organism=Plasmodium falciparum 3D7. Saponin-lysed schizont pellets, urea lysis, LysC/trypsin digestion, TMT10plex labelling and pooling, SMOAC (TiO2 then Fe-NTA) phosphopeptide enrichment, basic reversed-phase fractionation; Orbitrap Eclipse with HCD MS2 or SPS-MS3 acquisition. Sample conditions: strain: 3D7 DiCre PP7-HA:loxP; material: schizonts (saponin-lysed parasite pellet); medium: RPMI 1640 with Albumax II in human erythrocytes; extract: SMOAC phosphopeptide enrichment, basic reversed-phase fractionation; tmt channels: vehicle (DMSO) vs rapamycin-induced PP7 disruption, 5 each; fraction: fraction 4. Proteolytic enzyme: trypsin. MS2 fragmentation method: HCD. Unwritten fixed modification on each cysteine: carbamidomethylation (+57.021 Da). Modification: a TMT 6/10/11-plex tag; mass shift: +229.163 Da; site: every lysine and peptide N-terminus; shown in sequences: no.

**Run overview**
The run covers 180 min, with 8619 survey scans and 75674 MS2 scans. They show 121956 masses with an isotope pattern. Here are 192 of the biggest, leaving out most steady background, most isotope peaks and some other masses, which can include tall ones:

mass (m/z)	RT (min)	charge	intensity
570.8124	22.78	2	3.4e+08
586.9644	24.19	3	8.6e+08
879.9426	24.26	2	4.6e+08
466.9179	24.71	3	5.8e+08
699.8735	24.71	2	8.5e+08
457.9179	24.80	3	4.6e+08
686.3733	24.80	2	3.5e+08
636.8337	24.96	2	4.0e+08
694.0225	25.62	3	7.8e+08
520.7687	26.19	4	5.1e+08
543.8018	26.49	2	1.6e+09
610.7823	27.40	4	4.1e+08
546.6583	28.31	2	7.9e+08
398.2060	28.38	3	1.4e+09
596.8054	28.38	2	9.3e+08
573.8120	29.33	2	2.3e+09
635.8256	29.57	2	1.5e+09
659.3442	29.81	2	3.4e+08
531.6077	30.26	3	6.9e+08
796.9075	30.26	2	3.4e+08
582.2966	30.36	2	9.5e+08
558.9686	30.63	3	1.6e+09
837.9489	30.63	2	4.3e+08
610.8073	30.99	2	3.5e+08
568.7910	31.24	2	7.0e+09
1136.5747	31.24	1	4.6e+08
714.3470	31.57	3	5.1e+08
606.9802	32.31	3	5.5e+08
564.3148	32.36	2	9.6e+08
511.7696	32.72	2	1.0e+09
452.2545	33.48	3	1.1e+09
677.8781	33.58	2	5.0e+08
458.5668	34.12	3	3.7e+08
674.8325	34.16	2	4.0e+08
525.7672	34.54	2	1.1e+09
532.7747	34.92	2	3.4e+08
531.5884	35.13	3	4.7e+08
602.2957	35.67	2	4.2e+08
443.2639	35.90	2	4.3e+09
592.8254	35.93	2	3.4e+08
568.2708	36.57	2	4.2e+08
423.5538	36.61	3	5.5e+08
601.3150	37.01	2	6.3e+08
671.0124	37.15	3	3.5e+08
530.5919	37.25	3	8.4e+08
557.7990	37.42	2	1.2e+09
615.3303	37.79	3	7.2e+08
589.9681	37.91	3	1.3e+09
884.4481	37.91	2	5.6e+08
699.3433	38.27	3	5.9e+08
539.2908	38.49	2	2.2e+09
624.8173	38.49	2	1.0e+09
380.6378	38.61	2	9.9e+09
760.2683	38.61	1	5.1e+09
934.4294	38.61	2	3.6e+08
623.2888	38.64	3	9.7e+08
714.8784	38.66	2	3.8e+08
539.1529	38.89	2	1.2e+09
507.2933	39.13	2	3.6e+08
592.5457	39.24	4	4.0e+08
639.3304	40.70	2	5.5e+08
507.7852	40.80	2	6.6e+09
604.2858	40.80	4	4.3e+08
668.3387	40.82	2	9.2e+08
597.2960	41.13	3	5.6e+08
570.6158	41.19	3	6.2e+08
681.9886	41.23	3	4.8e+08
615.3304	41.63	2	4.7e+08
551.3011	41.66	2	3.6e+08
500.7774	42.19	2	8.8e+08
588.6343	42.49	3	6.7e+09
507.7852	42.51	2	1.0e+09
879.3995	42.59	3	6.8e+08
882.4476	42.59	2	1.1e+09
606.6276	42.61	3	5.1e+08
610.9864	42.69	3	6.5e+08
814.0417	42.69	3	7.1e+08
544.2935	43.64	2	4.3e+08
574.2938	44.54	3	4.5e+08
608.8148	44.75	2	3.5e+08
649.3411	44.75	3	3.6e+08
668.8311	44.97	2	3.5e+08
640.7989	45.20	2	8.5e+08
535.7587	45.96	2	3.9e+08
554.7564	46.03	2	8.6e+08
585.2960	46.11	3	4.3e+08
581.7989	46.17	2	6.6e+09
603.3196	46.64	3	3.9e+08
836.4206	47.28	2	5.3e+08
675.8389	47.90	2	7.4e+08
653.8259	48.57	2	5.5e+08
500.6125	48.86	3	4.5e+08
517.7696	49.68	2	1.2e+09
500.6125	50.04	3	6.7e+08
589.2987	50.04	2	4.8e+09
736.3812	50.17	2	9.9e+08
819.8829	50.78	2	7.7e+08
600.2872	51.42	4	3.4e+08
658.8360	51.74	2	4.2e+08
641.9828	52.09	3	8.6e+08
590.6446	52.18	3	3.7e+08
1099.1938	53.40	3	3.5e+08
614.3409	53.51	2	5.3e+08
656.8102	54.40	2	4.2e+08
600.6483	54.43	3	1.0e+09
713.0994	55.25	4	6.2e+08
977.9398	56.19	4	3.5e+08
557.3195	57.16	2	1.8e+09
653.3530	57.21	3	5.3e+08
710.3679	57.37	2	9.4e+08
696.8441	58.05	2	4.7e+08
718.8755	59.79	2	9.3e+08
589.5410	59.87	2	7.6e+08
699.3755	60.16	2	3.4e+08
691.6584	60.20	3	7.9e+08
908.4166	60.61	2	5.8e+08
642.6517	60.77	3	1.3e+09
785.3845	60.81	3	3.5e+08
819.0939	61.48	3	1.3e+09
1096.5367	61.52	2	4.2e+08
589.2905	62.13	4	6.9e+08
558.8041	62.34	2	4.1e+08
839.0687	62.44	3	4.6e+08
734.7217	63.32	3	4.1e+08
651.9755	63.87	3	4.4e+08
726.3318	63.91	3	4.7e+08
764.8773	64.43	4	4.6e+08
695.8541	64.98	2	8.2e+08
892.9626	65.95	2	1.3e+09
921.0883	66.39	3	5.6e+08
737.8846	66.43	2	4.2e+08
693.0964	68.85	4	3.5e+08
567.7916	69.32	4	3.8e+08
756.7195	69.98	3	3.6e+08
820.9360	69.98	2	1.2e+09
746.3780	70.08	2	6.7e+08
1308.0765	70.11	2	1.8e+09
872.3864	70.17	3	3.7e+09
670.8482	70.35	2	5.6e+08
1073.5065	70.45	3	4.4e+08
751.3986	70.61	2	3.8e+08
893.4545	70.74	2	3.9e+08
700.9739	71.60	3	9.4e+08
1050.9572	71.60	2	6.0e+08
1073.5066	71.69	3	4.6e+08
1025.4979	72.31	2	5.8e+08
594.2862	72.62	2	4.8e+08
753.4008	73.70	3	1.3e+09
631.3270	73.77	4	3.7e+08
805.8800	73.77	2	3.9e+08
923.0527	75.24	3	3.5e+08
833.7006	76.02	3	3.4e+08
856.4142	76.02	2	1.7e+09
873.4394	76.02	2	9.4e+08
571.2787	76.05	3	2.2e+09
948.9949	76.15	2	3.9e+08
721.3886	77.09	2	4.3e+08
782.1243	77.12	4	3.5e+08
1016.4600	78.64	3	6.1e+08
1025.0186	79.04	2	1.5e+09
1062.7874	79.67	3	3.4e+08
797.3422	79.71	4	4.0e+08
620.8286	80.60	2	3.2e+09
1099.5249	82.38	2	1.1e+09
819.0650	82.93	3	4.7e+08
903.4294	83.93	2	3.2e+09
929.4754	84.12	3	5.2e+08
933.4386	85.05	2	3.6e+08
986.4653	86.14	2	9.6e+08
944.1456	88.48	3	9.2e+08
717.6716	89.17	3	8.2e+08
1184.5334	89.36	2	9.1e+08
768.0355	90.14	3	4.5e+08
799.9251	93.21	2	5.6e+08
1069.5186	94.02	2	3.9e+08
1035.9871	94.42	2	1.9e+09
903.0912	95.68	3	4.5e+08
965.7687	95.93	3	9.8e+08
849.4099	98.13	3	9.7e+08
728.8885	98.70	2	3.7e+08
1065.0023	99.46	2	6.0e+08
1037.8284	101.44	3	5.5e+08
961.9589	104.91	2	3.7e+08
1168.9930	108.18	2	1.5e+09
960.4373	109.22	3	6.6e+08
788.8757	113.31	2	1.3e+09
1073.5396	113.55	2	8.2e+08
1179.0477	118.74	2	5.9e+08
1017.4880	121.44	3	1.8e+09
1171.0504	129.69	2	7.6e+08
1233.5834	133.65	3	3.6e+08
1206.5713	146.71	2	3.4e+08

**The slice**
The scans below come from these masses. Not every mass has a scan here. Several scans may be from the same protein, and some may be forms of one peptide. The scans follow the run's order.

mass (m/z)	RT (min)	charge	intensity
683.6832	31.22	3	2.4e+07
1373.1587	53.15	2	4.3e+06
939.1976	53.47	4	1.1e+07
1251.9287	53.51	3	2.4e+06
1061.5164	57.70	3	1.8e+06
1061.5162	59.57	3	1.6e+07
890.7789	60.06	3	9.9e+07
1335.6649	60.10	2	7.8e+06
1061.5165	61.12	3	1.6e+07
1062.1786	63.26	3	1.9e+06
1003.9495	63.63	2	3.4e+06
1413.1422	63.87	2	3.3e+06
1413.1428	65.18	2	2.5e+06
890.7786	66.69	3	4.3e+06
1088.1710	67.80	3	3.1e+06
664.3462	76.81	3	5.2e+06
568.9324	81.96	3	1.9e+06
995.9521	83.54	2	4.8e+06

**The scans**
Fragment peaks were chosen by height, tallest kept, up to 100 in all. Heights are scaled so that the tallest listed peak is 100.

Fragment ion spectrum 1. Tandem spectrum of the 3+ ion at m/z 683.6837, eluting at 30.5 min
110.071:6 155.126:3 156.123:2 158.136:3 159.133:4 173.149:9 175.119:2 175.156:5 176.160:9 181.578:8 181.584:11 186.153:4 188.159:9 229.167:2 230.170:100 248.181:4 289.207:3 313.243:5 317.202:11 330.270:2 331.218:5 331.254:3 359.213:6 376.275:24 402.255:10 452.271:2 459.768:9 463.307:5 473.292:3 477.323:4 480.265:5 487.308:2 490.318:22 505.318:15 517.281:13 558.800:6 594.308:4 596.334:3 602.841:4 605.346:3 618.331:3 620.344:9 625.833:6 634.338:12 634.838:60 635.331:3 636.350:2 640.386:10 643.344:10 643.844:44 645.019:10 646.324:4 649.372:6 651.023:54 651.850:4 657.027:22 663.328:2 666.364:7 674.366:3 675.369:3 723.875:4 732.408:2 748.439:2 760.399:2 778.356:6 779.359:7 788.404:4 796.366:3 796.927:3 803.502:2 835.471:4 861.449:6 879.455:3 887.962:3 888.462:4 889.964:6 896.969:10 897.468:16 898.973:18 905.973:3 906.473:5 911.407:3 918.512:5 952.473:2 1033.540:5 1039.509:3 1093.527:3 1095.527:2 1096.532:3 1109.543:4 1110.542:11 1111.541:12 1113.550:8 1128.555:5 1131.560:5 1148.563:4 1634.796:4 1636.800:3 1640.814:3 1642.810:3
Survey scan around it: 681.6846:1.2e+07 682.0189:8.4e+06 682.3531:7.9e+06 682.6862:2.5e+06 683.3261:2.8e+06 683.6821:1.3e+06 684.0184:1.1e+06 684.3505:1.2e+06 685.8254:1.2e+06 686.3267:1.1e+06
Assignment: ETGES(ph)KETGESK
Reliability: 0.55
Lower-ranked matches: ETGESKET(ph)GESK [0.45]
The doubt is over which residue is modified.
Peak assignments for the first candidate:
230.170	cleaved tag
331.218	a1
359.213	b1
376.275	y1
463.307	y2
517.281	b3
618.331	a4
646.324	b4
649.372	y4
651.023	prec-98^3+
651.850	b8-98^2+
732.408	y5-18
788.404	b11-98^2+
796.927	y11-98^2+
861.449	y6-18
879.455	y6

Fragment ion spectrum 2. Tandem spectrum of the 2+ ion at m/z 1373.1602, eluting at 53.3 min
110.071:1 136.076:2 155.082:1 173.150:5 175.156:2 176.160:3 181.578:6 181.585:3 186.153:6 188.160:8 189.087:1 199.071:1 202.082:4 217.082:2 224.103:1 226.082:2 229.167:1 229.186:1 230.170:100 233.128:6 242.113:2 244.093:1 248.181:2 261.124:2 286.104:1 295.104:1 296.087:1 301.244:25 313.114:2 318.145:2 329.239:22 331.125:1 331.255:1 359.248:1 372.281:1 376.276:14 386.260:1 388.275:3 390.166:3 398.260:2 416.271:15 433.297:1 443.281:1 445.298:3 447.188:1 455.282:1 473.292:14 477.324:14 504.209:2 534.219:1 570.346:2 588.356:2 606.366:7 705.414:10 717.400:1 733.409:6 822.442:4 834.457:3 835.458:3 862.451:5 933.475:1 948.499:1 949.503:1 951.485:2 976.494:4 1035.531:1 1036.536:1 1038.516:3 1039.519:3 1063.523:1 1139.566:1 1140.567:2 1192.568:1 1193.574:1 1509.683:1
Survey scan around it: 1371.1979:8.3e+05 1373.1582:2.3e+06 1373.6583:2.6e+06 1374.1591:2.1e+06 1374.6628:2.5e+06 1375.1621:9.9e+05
Assignment: VSGPYENSENSNVTSESEETK
Reliability: 0.99
Lower-ranked matches: nothing close
Peak assignments:
136.076	Imm-Y
155.082	internal GP
189.087	internal TS
199.071	internal SE-18
202.082	internal NS
217.082	internal SE
224.103	internal SGP-18
226.082	internal EN-18
230.170	cleaved tag
233.128	internal PY-28
242.113	internal SGP
244.093	internal EN
261.124	internal PY
301.244	a1
313.114	internal ENS-18
318.145	internal GPY
329.239	b1
331.125	internal ENS
359.248	y1-17
376.276	y1
388.275	a2
390.166	internal PYE
398.260	b2-18
416.271	b2
445.298	a3
447.188	internal GPYE
455.282	b3-18
473.292	b3
477.324	y2
504.209	internal PYEN
570.346	b4
588.356	y3-18
606.366	y3
705.414	a5
717.400	y4-18
733.409	b5
822.442	y5
834.457	a6
835.458	a6 isotope
862.451	b6
933.475	y6-18
948.499	a7
949.503	a7 isotope
951.485	y6
976.494	b7
1035.531	a8
1036.536	a8 isotope
1038.516	y7
1039.519	y7 isotope
1063.523	b8
1139.566	y8
1192.568	b9
1193.574	b9 isotope

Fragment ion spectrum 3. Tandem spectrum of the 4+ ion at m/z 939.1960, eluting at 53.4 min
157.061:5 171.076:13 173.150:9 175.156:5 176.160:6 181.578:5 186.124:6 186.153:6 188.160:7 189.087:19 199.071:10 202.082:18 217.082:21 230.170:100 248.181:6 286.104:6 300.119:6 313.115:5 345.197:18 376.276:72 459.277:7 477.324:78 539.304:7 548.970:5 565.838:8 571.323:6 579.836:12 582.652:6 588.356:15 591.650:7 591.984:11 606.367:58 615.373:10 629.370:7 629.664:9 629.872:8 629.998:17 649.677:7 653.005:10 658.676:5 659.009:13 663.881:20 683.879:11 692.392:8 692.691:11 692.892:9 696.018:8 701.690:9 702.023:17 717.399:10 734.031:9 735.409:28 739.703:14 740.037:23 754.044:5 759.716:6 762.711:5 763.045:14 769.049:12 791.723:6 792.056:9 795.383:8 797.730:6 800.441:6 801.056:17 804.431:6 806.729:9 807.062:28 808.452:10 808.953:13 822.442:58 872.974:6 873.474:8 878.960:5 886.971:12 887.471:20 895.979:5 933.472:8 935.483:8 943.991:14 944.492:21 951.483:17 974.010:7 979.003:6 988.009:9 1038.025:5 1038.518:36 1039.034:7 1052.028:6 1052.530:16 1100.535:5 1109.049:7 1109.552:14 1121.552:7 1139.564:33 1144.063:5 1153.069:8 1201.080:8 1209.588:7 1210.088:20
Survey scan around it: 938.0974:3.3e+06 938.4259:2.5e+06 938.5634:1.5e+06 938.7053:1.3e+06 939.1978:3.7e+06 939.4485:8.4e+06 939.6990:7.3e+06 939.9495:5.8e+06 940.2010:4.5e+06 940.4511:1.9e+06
Against scan 2, the neutral mass is about 1008.45 Da heavier. Recurring here: scan 2's y1, y2, y3, y5, y6, y7 and y8.
Assignment: DREGNKVS(ph)GPYENSENSNVTSESEETK
Reliability: 0.99
Lower-ranked matches: nothing close
Peak assignments:
230.170	cleaved tag
345.197	b1
376.276	y1
477.324	y2
571.323	b6-17^2+
579.836	b6^2+
588.356	y3-18
606.367	y3
629.370	b7^2+
629.872	b7^2+ isotope
663.881	b8-98^2+
692.392	b9-98^2+
692.892	b9-98^2+ isotope
717.399	y4-18
735.409	y4
804.431	y5-18
822.442	y5
886.971	b12-98^2+
887.471	b12-98^2+ isotope
933.472	y6-18
943.991	b13-98^2+
944.492	b13-98^2+ isotope
951.483	y6
1038.518	y7
1052.028	b15-98^2+
1109.049	b16-98^2+
1109.552	b16-98^2+ isotope
1121.552	y8-18
1139.564	y8
1209.588	b18-98^2+
1210.088	b18-98^2+ isotope

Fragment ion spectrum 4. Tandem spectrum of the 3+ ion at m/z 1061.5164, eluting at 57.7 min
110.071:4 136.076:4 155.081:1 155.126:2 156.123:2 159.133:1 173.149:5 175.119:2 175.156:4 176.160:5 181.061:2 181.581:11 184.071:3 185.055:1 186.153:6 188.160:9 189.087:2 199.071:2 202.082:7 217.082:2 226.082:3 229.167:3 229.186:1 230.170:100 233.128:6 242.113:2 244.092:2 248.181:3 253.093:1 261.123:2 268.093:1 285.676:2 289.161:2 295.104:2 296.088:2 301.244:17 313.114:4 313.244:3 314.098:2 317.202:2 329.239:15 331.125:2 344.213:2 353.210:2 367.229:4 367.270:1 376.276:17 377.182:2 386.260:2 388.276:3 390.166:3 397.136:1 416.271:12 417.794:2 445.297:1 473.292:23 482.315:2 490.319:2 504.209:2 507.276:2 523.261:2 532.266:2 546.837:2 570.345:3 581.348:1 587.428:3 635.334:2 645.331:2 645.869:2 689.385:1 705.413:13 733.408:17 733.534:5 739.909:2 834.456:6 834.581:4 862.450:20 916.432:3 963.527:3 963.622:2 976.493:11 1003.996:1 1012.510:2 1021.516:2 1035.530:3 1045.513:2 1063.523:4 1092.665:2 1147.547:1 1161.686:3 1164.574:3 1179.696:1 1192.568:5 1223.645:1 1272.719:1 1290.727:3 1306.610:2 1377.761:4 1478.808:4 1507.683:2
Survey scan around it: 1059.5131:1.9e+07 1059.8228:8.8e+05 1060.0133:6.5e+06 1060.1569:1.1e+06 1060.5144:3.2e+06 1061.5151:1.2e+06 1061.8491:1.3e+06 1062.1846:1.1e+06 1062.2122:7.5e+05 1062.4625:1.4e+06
Compared with scan 2, this peptide measures about 437.22 Da heavier. The peaks in common include that scan's b3, b4, b5, b6, b7, b8, b9 and y1.
Assignment: VSGPYENSENSNVTSES(ph)EETKK
Reliability: 0.80
Lower-ranked matches: VSGPYENSENSNVTS(ph)ESEETKK [0.15]
The doubt is over which residue is modified.
Peak assignments for the first candidate:
136.076	Imm-Y
155.081	internal GP
184.071	internal NS-18
189.087	internal TS
199.071	internal SE-18
202.082	internal NS
217.082	internal SE
226.082	internal EN-18
230.170	cleaved tag
233.128	internal PY-28
242.113	internal SGP
244.092	internal EN
261.123	internal PY
301.244	a1
313.114	internal ENS-18
329.239	b1
331.125	internal ENS
367.270	y2^2+
376.276	y1
388.276	a2
390.166	internal PYE
416.271	b2
417.794	y3^2+
445.297	a3
473.292	b3
482.315	y4^2+
504.209	internal PYEN
546.837	y5^2+
570.345	b4
581.348	y6-98^2+
645.869	y7-98^2+
689.385	y8-98^2+
705.413	a5
733.408	b5
733.534	y2
739.909	y9-98^2+
834.456	a6
834.581	y3
862.450	b6
963.622	y4
976.493	b7
1035.530	a8
1045.513	b8-18
1063.523	b8
1092.665	y5
1161.686	y6-98
1164.574	a9
1192.568	b9
1290.727	y7-98
1306.610	b10
1377.761	y8-98
1478.808	y9-98
1507.683	b12

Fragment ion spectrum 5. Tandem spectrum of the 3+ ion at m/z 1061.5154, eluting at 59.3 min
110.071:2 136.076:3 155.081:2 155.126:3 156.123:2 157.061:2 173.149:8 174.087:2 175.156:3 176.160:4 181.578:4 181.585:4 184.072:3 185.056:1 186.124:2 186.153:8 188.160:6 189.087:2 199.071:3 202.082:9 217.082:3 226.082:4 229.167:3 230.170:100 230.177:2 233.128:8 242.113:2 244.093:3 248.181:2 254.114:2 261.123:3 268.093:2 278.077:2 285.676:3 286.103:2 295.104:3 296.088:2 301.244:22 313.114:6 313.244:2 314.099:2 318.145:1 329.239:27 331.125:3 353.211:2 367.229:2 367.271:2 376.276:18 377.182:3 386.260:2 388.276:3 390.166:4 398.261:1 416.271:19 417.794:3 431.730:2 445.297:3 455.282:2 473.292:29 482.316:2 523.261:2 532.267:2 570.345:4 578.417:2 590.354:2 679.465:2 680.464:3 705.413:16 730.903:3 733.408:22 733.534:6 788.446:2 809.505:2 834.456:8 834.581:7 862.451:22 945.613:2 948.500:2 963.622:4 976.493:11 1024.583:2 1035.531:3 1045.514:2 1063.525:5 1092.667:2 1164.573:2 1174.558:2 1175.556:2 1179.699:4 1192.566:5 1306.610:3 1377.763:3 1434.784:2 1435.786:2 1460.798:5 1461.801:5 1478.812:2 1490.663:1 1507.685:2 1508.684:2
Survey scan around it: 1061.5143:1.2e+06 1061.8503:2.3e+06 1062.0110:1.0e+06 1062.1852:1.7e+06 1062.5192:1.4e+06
Compared with scan 2, this peptide measures about 437.22 Da heavier. The peaks in common include scan 2's b3, b4, b5, b6, b7, b8, b9 and y1.
Assignment: VSGPYENSENSNVTS(ph)ESEETKK
Reliability: 0.70
Lower-ranked matches: VSGPYENSENSNVT(ph)SESEETKK [0.25]
The doubt is over which residue is modified.
Peak assignments for the first candidate:
136.076	Imm-Y
155.081	internal GP
174.087	internal NS-28
184.072	internal NS-18
189.087	internal SE-28
199.071	internal SE-18
202.082	internal NS
217.082	internal SE
226.082	internal EN-18
230.170	cleaved tag
233.128	internal PY-28
242.113	internal SGP
244.093	internal EN
261.123	internal PY
301.244	a1
313.114	internal ENS-18
318.145	internal GPY
329.239	b1
331.125	internal ENS
367.271	y2^2+
376.276	y1
388.276	a2
390.166	internal PYE
398.261	b2-18
416.271	b2
417.794	y3^2+
445.297	a3
455.282	b3-18
473.292	b3
482.316	y4^2+
570.345	b4
590.354	y6^2+
705.413	a5
733.408	b5
733.534	y2
834.456	a6
834.581	y3
862.451	b6
945.613	y4-18
948.500	a7
963.622	y4
976.493	b7
1035.531	a8
1045.514	b8-18
1063.525	b8
1092.667	y5
1164.573	a9
1174.558	b9-18
1175.556	b9-18 isotope
1179.699	y6
1192.566	b9
1306.610	b10
1377.763	y8-98
1478.812	y9-98
1490.663	b12-17
1507.685	b12
1508.684	b12 isotope

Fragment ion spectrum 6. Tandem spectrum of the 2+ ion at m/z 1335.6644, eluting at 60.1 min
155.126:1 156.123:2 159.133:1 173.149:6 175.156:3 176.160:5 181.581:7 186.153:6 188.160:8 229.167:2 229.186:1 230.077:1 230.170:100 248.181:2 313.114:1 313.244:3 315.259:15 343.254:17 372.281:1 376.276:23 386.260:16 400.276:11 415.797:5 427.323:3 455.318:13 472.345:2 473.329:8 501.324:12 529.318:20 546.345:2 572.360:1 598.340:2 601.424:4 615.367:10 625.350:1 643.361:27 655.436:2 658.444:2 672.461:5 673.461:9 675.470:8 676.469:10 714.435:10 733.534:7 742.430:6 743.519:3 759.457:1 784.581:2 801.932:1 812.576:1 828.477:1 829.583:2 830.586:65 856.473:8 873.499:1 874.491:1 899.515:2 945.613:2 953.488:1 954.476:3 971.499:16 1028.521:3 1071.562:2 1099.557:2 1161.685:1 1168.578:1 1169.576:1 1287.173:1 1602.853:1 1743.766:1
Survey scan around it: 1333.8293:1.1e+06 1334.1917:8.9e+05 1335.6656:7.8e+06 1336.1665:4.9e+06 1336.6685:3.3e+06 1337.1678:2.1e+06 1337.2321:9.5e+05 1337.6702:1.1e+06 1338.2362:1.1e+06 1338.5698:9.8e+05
Assignment: LGENVNDGAS(ph)ENSEDPKK
Reliability: 0.95
Lower-ranked matches: nothing close
Peak assignments:
230.077	internal ND
230.170	cleaved tag
315.259	a1
343.254	b1
372.281	a2
376.276	y1
400.276	b2
427.323	internal PK-28
455.318	internal PK
501.324	a3
529.318	b3
615.367	a4
625.350	b4-18
643.361	b4
714.435	a5
733.534	y2
742.430	b5
812.576	y3-18
828.477	a6
830.586	y3
856.473	b6
945.613	y4
953.488	b7-18
954.476	b7-17
971.499	b7
1028.521	b8
1071.562	a9
1099.557	b9
1161.685	y6
1168.578	b10-98
1169.576	b10-98 isotope

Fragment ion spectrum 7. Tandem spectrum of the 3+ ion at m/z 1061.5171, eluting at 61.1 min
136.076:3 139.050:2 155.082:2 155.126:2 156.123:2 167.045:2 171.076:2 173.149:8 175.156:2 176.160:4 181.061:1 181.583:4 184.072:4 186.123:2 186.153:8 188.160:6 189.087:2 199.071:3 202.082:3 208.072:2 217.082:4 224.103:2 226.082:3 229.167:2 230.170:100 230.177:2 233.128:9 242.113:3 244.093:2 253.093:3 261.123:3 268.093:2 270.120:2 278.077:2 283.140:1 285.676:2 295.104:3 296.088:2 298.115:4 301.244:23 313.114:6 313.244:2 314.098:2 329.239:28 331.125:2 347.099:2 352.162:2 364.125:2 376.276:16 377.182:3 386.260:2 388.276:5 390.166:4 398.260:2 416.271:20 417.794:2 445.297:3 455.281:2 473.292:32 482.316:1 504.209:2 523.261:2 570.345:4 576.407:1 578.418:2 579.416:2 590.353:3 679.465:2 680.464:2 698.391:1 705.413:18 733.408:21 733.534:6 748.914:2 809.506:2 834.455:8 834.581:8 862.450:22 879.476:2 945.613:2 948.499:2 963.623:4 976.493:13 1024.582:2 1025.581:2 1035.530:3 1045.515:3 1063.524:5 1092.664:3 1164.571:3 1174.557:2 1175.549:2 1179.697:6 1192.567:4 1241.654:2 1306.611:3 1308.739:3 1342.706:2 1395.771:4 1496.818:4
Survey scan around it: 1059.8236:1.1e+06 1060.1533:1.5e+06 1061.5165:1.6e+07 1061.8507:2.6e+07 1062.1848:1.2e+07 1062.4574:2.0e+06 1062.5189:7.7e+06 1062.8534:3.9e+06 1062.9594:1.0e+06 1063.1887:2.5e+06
Against scan 2, this peptide measures about 437.22 Da heavier. The peaks in common include that scan's b3, b4, b5, b6, b7, b8, b9 and y1.
Assignment: VSGPYENSENS(ph)NVTSESEETKK
Reliability: 0.98
Lower-ranked matches: nothing close
Peak assignments:
136.076	Imm-Y
155.082	internal GP
171.076	internal TS-18
184.072	internal NS-18
189.087	internal TS
199.071	internal SE-18
202.082	internal NS
217.082	internal SE
224.103	internal SGP-18
226.082	internal EN-18
230.170	cleaved tag
233.128	internal PY-28
242.113	internal SGP
244.093	internal EN
261.123	internal PY
301.244	a1
313.114	internal ENS-18
329.239	b1
331.125	internal ENS
376.276	y1
388.276	a2
390.166	internal PYE
398.260	b2-18
416.271	b2
417.794	y3^2+
445.297	a3
455.281	b3-18
473.292	b3
482.316	y4^2+
504.209	internal PYEN
570.345	b4
590.353	y6^2+
698.391	y8^2+
705.413	a5
733.408	b5
733.534	y2
748.914	y9^2+
834.455	a6
834.581	y3
862.450	b6
945.613	y4-18
948.499	a7
963.623	y4
976.493	b7
1035.530	a8
1045.515	b8-18
1063.524	b8
1092.664	y5
1164.571	a9
1174.557	b9-18
1175.549	b9-17
1179.697	y6
1192.567	b9
1306.611	b10
1308.739	y7
1395.771	y8
1496.818	y9

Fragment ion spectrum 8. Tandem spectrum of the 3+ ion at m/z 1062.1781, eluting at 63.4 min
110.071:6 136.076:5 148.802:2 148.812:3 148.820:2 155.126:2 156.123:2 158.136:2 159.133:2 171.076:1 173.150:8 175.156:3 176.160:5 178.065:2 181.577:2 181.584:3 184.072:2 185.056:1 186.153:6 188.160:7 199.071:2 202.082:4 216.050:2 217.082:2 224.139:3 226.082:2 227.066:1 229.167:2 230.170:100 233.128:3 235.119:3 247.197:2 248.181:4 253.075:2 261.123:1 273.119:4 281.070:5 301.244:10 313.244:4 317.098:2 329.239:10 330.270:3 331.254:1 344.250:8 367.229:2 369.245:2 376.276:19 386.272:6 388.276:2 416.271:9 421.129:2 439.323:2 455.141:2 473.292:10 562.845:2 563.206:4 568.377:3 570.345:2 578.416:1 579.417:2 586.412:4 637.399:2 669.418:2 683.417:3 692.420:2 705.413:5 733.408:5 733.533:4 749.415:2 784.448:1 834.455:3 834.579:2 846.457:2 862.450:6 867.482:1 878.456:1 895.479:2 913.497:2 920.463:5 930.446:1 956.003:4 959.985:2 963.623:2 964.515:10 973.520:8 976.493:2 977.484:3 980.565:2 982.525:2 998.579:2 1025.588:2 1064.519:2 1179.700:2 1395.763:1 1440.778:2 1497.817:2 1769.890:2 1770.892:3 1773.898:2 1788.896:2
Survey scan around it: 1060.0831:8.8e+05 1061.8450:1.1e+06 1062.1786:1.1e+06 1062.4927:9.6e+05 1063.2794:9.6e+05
Assignment: VSGPYEN(deam)S(ph)ENSNVTSESEETKK at M+1
Reliability: 0.30
Lower-ranked matches: VSGPYENS(ph)ENSN(deam)VTSESEETKK at M+1 [0.25]; VSGPYENS(ph)EN(deam)SNVTSESEETKK at M+1 [0.25]; VSGPYENS(ph)ENSNVTSESEETKK at M+2 [0.05]
Deamidation and a 13C precursor both add about 1 Da.
Peak assignments for the first candidate:
136.076	Imm-Y
230.170	cleaved tag
301.244	a1
329.239	b1
376.276	y1
388.276	a2
416.271	b2
473.292	b3
570.345	b4
705.413	a5
733.408	b5
733.533	y2
834.455	a6
834.579	y3
846.457	y11-18^2+
862.450	b6
956.003	y13^2+
963.623	y4
977.484	b7
1179.700	y6
1395.763	y8

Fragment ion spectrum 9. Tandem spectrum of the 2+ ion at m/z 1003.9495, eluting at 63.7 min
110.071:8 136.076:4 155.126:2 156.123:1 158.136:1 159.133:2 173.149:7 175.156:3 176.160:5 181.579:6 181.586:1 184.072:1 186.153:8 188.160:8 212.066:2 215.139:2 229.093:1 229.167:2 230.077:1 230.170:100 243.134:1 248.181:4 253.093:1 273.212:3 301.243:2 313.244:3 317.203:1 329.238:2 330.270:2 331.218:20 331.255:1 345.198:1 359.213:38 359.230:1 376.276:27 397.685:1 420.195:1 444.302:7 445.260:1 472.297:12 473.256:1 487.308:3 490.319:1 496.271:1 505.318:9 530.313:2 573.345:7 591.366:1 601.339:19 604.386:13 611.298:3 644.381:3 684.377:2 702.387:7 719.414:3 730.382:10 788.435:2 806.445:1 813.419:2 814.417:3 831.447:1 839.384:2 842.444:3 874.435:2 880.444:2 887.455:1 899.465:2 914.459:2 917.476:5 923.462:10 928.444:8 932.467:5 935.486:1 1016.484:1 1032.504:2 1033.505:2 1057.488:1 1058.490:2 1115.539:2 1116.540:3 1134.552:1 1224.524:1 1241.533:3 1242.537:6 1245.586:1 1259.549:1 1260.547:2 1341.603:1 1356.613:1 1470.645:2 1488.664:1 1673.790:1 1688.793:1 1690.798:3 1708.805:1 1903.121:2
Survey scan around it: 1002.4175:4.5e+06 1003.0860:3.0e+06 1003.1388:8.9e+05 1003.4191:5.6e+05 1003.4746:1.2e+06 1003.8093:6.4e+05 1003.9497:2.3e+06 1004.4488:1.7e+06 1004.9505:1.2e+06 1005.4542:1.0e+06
Assignment: ELEEM(ox)DES(ph)DVEK
Reliability: 0.99
Lower-ranked matches: nothing close
Peak assignments:
230.170	cleaved tag
331.218	a1
359.213	b1
376.276	y1
444.302	a2
472.297	b2
487.308	y2-18
505.318	y2
573.345	a3
601.339	b3
604.386	y3
702.387	y4-17
719.414	y4
730.382	b4
788.435	y5-98
813.419	b5-64
917.476	y6-98
928.444	b6-64
1032.504	y7-98
1057.488	b7-64

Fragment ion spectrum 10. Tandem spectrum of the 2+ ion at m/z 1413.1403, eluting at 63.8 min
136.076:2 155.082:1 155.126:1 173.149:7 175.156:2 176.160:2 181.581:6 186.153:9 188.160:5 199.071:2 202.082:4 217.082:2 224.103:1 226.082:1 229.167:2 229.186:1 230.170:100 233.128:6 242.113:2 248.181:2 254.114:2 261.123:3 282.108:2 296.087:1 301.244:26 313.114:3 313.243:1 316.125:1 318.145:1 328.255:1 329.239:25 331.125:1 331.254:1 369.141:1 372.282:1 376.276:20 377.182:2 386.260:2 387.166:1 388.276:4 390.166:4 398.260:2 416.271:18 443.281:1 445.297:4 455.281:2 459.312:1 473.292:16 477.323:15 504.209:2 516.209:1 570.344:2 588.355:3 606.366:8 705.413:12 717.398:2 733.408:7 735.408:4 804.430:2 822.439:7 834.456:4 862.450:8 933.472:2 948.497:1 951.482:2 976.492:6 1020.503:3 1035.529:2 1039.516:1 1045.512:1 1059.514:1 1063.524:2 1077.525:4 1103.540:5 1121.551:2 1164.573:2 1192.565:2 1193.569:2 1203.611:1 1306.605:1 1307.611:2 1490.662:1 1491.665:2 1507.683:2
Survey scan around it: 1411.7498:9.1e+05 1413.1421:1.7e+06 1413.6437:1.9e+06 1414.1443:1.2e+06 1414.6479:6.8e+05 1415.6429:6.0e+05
Relative to scan 2, the neutral mass is about 79.96 Da heavier. Recurring here: that scan's b7, b8, b9, y1, y2, y3, y5 and y6.
Assignment: VSGPYENSENSNVTS(ph)ESEETK
Reliability: 0.80
Lower-ranked matches: VSGPYENSENSNVT(ph)SESEETK [0.15]
The doubt is over which residue is modified.
Peak assignments for the first candidate:
136.076	Imm-Y
155.082	internal GP
199.071	internal SE-18
202.082	internal NS
217.082	internal SE
224.103	internal SGP-18
230.170	cleaved tag
233.128	internal PY-28
242.113	internal SGP
261.123	internal PY
301.244	a1
313.114	internal ENS-18
316.125	internal NSN
318.145	internal GPY
329.239	b1
331.125	internal ENS
376.276	y1
388.276	a2
390.166	internal PYE
398.260	b2-18
416.271	b2
445.297	a3
455.281	b3-18
459.312	y2-18
473.292	b3
477.323	y2
504.209	internal PYEN
570.344	b4
588.355	y3-18
606.366	y3
705.413	a5
717.398	y4-18
733.408	b5
735.408	y4
804.430	y5-18
822.439	y5
834.456	a6
862.450	b6
933.472	y6-18
948.497	a7
951.482	y6
976.492	b7
1020.503	y7-98
1035.529	a8
1045.512	b8-18
1063.524	b8
1121.551	y8-98
1164.573	a9
1192.565	b9
1193.569	b9 isotope
1306.605	b10
1307.611	b10 isotope
1490.662	b12-17
1491.665	b12-17 isotope
1507.683	b12

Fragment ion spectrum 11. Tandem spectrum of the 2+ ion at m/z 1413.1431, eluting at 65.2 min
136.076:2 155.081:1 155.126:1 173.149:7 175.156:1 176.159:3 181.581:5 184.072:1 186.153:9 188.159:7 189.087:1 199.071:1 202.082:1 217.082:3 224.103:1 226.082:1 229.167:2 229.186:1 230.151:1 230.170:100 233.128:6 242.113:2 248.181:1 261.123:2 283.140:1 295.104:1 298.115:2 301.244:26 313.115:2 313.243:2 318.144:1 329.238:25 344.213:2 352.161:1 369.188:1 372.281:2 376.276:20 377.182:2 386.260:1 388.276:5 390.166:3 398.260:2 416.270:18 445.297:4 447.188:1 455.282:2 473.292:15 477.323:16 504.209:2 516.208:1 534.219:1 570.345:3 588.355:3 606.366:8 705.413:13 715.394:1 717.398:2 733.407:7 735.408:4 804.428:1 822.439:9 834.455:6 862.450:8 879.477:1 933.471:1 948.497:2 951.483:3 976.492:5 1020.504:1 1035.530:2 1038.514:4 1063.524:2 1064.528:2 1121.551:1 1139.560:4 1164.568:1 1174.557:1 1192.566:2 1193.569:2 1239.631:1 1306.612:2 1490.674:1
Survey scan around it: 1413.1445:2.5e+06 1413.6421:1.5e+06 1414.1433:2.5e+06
Relative to scan 2, the neutral mass is about 79.97 Da heavier. Shared peaks include that scan's b9, y1, y2, y3, y5, y6, y7 and y8.
Assignment: VSGPYENSENS(ph)NVTSESEETK
Reliability: 0.90
Lower-ranked matches: VSGPYENSENSNVT(ph)SESEETK [0.05]
The doubt is over which residue is modified.
Peak assignments for the first candidate:
136.076	Imm-Y
155.081	internal GP
184.072	internal NS-18
189.087	internal TS
199.071	internal SE-18
202.082	internal NS
217.082	internal SE
224.103	internal SGP-18
230.170	cleaved tag
233.128	internal PY-28
242.113	internal SGP
261.123	internal PY
301.244	a1
318.144	internal GPY
329.238	b1
376.276	y1
388.276	a2
390.166	internal PYE
398.260	b2-18
416.270	b2
445.297	a3
447.188	internal GPYE
455.282	b3-18
473.292	b3
477.323	y2
504.209	internal PYEN
570.345	b4
588.355	y3-18
606.366	y3
705.413	a5
715.394	b5-18
717.398	y4-18
733.407	b5
735.408	y4
804.428	y5-18
822.439	y5
834.455	a6
862.450	b6
933.471	y6-18
948.497	a7
951.483	y6
976.492	b7
1020.504	y7-18
1035.530	a8
1038.514	y7
1063.524	b8
1064.528	b8 isotope
1121.551	y8-18
1139.560	y8
1164.568	a9
1174.557	b9-18
1192.566	b9
1193.569	b9 isotope
1306.612	b10

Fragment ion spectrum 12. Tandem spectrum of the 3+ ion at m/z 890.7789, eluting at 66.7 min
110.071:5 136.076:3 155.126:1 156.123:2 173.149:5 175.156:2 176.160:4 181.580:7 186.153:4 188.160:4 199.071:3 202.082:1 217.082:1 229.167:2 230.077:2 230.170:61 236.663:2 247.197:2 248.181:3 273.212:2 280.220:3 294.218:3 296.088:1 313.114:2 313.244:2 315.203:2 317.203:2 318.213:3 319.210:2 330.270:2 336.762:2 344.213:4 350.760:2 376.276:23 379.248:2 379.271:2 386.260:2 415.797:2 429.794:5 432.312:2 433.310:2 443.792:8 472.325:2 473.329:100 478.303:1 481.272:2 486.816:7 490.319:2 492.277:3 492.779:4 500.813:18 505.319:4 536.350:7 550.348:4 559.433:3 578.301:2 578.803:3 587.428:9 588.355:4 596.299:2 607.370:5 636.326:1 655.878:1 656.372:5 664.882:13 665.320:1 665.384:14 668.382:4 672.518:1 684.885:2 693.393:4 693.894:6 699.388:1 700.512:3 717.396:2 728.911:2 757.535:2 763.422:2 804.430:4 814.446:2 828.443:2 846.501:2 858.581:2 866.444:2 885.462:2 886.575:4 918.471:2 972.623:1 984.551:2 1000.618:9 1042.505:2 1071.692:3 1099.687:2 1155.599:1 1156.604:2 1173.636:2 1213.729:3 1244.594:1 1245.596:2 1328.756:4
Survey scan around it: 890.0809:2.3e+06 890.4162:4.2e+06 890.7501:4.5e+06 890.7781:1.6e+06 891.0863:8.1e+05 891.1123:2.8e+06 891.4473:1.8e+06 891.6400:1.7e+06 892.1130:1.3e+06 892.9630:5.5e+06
Assignment: KLGENVNDGAS(ph)ENSEDPK
Reliability: 0.99
Lower-ranked matches: nothing close
Peak assignments:
199.071	internal SE-18
202.082	internal NS
217.082	internal SE
230.077	internal ND
230.170	cleaved tag
294.218	b1^2+
350.760	b2^2+
376.276	y1
379.271	b3^2+
443.792	b4^2+
473.329	y2
500.813	b5^2+
550.348	b6^2+
559.433	a1
587.428	b1
588.355	y3
607.370	b7^2+
655.878	b8-18^2+
656.372	b8-17^2+
664.882	b8^2+
665.384	b8^2+ isotope
672.518	a2
684.885	b9-17^2+
693.393	b9^2+
693.894	b9^2+ isotope
699.388	y4-18
700.512	b2
717.396	y4
728.911	b10^2+
757.535	b3
763.422	b11-98^2+
804.430	y5
858.581	a4
886.575	b4
918.471	y6
972.623	a5
1000.618	b5
1071.692	a6
1099.687	b6
1213.729	b7
1244.594	y10-98
1245.596	y10-98 isotope
1328.756	b8

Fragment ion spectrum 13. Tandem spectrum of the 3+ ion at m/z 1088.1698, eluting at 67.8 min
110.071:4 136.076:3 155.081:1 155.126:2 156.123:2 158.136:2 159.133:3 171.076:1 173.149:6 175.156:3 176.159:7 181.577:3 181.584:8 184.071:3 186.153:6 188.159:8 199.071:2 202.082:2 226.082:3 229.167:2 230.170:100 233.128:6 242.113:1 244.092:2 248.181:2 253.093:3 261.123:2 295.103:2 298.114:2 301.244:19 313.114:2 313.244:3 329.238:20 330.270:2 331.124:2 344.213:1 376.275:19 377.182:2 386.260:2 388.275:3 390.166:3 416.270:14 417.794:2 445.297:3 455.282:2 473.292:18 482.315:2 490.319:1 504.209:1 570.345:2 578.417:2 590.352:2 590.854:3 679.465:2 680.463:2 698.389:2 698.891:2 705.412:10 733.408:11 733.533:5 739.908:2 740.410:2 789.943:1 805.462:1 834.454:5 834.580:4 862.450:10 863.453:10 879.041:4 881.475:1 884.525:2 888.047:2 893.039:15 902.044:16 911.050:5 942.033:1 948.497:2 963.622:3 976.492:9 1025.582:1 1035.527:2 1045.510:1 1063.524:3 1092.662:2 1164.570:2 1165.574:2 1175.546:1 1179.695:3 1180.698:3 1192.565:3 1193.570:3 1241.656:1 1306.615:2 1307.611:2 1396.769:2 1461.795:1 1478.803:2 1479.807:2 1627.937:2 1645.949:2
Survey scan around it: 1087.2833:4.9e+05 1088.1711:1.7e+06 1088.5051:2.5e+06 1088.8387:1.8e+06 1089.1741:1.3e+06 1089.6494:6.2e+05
Compared with scan 7, this peptide measures about 79.96 Da heavier. Recurring here: that scan's y3, y3^2+, y4, y4^2+, y5, y6, y6^2+ and y8^2+.
Assignment: VSGPYENSENS(ph)NVT(ph)SESEETKK
Reliability: 0.70
Lower-ranked matches: VSGPYENSENS(ph)NVTS(ph)ESEETKK [0.25]
The doubt is over which residue is modified.
Peak assignments for the first candidate:
136.076	Imm-Y
230.170	cleaved tag
242.113	internal SGP
301.244	a1
313.114	internal ENS-18
329.238	b1
331.124	internal ENS
376.275	y1
388.275	a2
390.166	internal PYE
416.270	b2
417.794	y3^2+
445.297	a3
455.282	b3-18
473.292	b3
482.315	y4^2+
504.209	internal PYEN
570.345	b4
590.352	y6^2+
698.389	y8^2+
698.891	y8^2+ isotope
705.412	a5
733.408	b5
733.533	y2
739.908	y9-98^2+
740.410	y9-98^2+ isotope
834.454	a6
834.580	y3
862.450	b6
863.453	b6 isotope
948.497	a7
963.622	y4
976.492	b7
1035.527	a8
1045.510	b8-18
1063.524	b8
1092.662	y5
1164.570	a9
1165.574	a9 isotope
1175.546	b9-17
1179.695	y6
1180.698	y6 isotope
1192.565	b9
1193.570	b9 isotope
1306.615	b10
1307.611	b10 isotope
1478.803	y9-98
1479.807	y9-98 isotope

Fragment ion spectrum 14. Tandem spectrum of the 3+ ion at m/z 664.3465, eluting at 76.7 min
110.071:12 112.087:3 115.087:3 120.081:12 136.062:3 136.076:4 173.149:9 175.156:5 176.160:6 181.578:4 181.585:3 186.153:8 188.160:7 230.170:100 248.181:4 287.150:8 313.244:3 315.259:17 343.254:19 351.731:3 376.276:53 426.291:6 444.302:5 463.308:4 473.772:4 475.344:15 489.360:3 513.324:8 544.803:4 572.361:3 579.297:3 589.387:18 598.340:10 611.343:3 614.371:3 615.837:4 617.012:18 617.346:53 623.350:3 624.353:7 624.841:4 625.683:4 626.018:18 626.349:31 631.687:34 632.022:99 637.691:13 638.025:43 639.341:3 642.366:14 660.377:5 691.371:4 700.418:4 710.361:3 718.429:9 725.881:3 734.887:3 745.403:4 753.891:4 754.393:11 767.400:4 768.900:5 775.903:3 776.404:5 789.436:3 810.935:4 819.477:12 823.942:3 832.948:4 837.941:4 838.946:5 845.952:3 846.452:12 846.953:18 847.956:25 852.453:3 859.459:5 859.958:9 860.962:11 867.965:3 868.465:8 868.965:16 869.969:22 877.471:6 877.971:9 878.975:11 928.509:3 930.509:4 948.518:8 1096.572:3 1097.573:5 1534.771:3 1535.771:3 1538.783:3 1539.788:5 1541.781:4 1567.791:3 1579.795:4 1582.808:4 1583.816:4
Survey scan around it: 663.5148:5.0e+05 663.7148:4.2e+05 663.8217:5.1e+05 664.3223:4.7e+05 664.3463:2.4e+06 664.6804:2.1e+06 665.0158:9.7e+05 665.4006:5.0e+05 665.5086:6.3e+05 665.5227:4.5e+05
Assignment: ITS(ph)EFRETENVK
Reliability: 0.95
Lower-ranked matches: nothing close
Peak assignments:
112.087	Imm-R-17
120.081	Imm-F
230.170	cleaved tag
315.259	a1
343.254	b1
376.276	y1
426.291	b2-18
444.302	b2
475.344	y2
513.324	b3-98
572.361	y3-17
589.387	y3
617.346	y8-18^2+
626.349	y8^2+
631.687	prec-98^3+
642.366	b4-98
700.418	y4-18
718.429	y4
775.903	y11-98^2+
776.404	y11-98^2+ isotope
789.436	b5-98
819.477	y5
930.509	y6-18
948.518	y6

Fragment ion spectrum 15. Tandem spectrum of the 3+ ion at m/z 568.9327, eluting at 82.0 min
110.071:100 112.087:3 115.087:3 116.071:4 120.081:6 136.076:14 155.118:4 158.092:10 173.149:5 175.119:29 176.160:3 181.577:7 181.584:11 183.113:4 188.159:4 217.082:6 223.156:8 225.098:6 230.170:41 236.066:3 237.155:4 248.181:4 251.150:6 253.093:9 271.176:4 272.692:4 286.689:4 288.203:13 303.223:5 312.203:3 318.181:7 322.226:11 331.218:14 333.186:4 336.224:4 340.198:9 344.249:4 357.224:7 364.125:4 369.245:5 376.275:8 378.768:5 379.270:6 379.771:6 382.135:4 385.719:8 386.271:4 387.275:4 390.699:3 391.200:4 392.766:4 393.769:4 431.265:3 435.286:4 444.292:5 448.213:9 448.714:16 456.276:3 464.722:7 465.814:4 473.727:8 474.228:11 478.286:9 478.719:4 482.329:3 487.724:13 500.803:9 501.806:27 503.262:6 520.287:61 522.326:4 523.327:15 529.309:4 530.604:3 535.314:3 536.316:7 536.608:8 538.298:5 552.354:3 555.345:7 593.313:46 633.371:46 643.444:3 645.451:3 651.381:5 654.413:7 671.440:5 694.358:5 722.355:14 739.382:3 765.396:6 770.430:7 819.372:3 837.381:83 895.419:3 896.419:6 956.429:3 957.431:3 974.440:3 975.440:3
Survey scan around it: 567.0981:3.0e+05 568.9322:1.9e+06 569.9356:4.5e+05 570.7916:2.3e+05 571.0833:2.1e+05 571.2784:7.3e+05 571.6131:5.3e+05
Assignment: TFDEDHLYS(ph)IR
Reliability: 0.99
Lower-ranked matches: nothing close
Peak assignments:
110.071	Imm-H
112.087	Imm-R-17
120.081	Imm-F
136.076	Imm-Y
158.092	y1-17
175.119	y1
223.156	internal HL-28
225.098	internal DH-28
230.170	cleaved tag
251.150	internal HL
253.093	internal DH
271.176	y2-17
288.203	y2
303.223	a1
331.218	b1
357.224	y3-98
364.125	internal EDH-18
382.135	internal EDH
385.719	y6-98^2+
478.286	b2
478.719	b6-18^2+
487.724	b6^2+
520.287	y4-98
593.313	b3
633.371	y5-98
694.358	a4
722.355	b4
770.430	y6-98
819.372	b5-18
837.381	b5
956.429	b6-18
957.431	b6-18 isotope
974.440	b6
975.440	b6 isotope

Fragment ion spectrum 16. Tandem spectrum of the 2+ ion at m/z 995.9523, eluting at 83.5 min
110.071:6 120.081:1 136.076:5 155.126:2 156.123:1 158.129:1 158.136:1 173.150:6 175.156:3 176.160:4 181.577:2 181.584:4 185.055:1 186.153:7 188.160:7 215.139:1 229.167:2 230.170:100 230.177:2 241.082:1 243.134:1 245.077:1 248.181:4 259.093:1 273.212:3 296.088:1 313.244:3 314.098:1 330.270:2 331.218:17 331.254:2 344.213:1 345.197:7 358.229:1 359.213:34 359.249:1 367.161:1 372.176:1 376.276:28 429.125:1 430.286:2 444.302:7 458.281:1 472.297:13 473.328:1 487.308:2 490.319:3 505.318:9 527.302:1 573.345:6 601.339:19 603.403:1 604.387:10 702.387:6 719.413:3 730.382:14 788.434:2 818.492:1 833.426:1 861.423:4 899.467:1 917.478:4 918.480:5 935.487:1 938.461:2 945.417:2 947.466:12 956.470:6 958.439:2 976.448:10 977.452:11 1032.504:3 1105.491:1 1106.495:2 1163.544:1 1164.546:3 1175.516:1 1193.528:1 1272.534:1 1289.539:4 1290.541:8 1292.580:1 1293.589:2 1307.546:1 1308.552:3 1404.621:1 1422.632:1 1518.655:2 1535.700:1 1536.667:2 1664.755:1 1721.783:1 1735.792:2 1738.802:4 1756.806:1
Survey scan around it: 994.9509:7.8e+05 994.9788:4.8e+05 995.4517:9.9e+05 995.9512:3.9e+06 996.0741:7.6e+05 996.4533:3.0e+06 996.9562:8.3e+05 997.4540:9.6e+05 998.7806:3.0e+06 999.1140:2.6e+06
Compared with scan 9, the neutral mass is about 15.99 Da lighter. Recurring here: scan 9's b1, b2, b3, b4, y1, y2, y3 and y4.
Assignment: ELEEMDES(ph)DVEK
Reliability: 0.99
Lower-ranked matches: nothing close
Peak assignments:
215.139	internal LE-28
230.170	cleaved tag
241.082	internal EE-18
243.134	internal LE
245.077	internal DE
259.093	internal EE
331.218	a1
359.213	b1
359.249	y1-17
372.176	internal LEE
376.276	y1
444.302	a2
472.297	b2
487.308	y2-18
505.318	y2
573.345	a3
601.339	b3
604.387	y3
702.387	y4-17
719.413	y4
730.382	b4
788.434	y5-98
833.426	a5
861.423	b5
917.478	y6-98
958.439	b6-18
976.448	b6
977.452	b6 isotope
1032.504	y7-98
1105.491	b7
1163.544	y8-98
1289.539	b9-98
1292.580	y9-98

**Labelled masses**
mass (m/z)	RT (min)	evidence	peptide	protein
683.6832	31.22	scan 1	ETGES(ph)KETGESK (site uncertain)	Mature parasite-infected erythrocyte surface antigen (Q8I492)
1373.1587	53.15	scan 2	VSGPYENSENSNVTSESEETK	Mature parasite-infected erythrocyte surface antigen (Q8I492)
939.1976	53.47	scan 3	DREGNKVS(ph)GPYENSENSNVTSESEETK	Mature parasite-infected erythrocyte surface antigen (Q8I492)
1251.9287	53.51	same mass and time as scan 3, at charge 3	DREGNKVS(ph)GPYENSENSNVTSESEETK	Mature parasite-infected erythrocyte surface antigen (Q8I492)
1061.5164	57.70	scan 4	VSGPYENSENSNVTSES(ph)EETKK (site uncertain)	Mature parasite-infected erythrocyte surface antigen (Q8I492)
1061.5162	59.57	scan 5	VSGPYENSENSNVTS(ph)ESEETKK (site uncertain)	Mature parasite-infected erythrocyte surface antigen (Q8I492)
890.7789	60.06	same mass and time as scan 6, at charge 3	LGENVNDGAS(ph)ENSEDPKK	Mature parasite-infected erythrocyte surface antigen (Q8I492)
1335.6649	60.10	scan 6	LGENVNDGAS(ph)ENSEDPKK	Mature parasite-infected erythrocyte surface antigen (Q8I492)
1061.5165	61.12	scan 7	VSGPYENSENS(ph)NVTSESEETKK	Mature parasite-infected erythrocyte surface antigen (Q8I492)
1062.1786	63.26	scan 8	VSGPYEN(deam)S(ph)ENSNVTSESEETKK at M+1 (uncertain)	Mature parasite-infected erythrocyte surface antigen (Q8I492)
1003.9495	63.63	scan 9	ELEEM(ox)DES(ph)DVEK	Mature parasite-infected erythrocyte surface antigen (Q8I492)
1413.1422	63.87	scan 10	VSGPYENSENSNVTS(ph)ESEETK (site uncertain)	Mature parasite-infected erythrocyte surface antigen (Q8I492)
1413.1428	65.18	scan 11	VSGPYENSENS(ph)NVTSESEETK (site uncertain)	Mature parasite-infected erythrocyte surface antigen (Q8I492)
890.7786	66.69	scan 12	KLGENVNDGAS(ph)ENSEDPK	Mature parasite-infected erythrocyte surface antigen (Q8I492)
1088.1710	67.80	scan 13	VSGPYENSENS(ph)NVT(ph)SESEETKK (site uncertain)	Mature parasite-infected erythrocyte surface antigen (Q8I492)
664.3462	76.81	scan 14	ITS(ph)EFRETENVK	Mature parasite-infected erythrocyte surface antigen (Q8I492)
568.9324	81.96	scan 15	TFDEDHLYS(ph)IR	Mature parasite-infected erythrocyte surface antigen (Q8I492)
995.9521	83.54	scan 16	ELEEMDES(ph)DVEK	Mature parasite-infected erythrocyte surface antigen (Q8I492)

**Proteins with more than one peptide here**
- Scans 1, 2, 3, 4, 5, 6, 7, 8, 9, 10, 11, 12, 13, 14, 15 and 16: 9 peptides of Mature parasite-infected erythrocyte surface antigen (PF3D7_0500800, Q8I492). These scans cover residues 92-102, 170-181, 221-232, 317-328, 335-362 and 373-391 of its 1434 residues.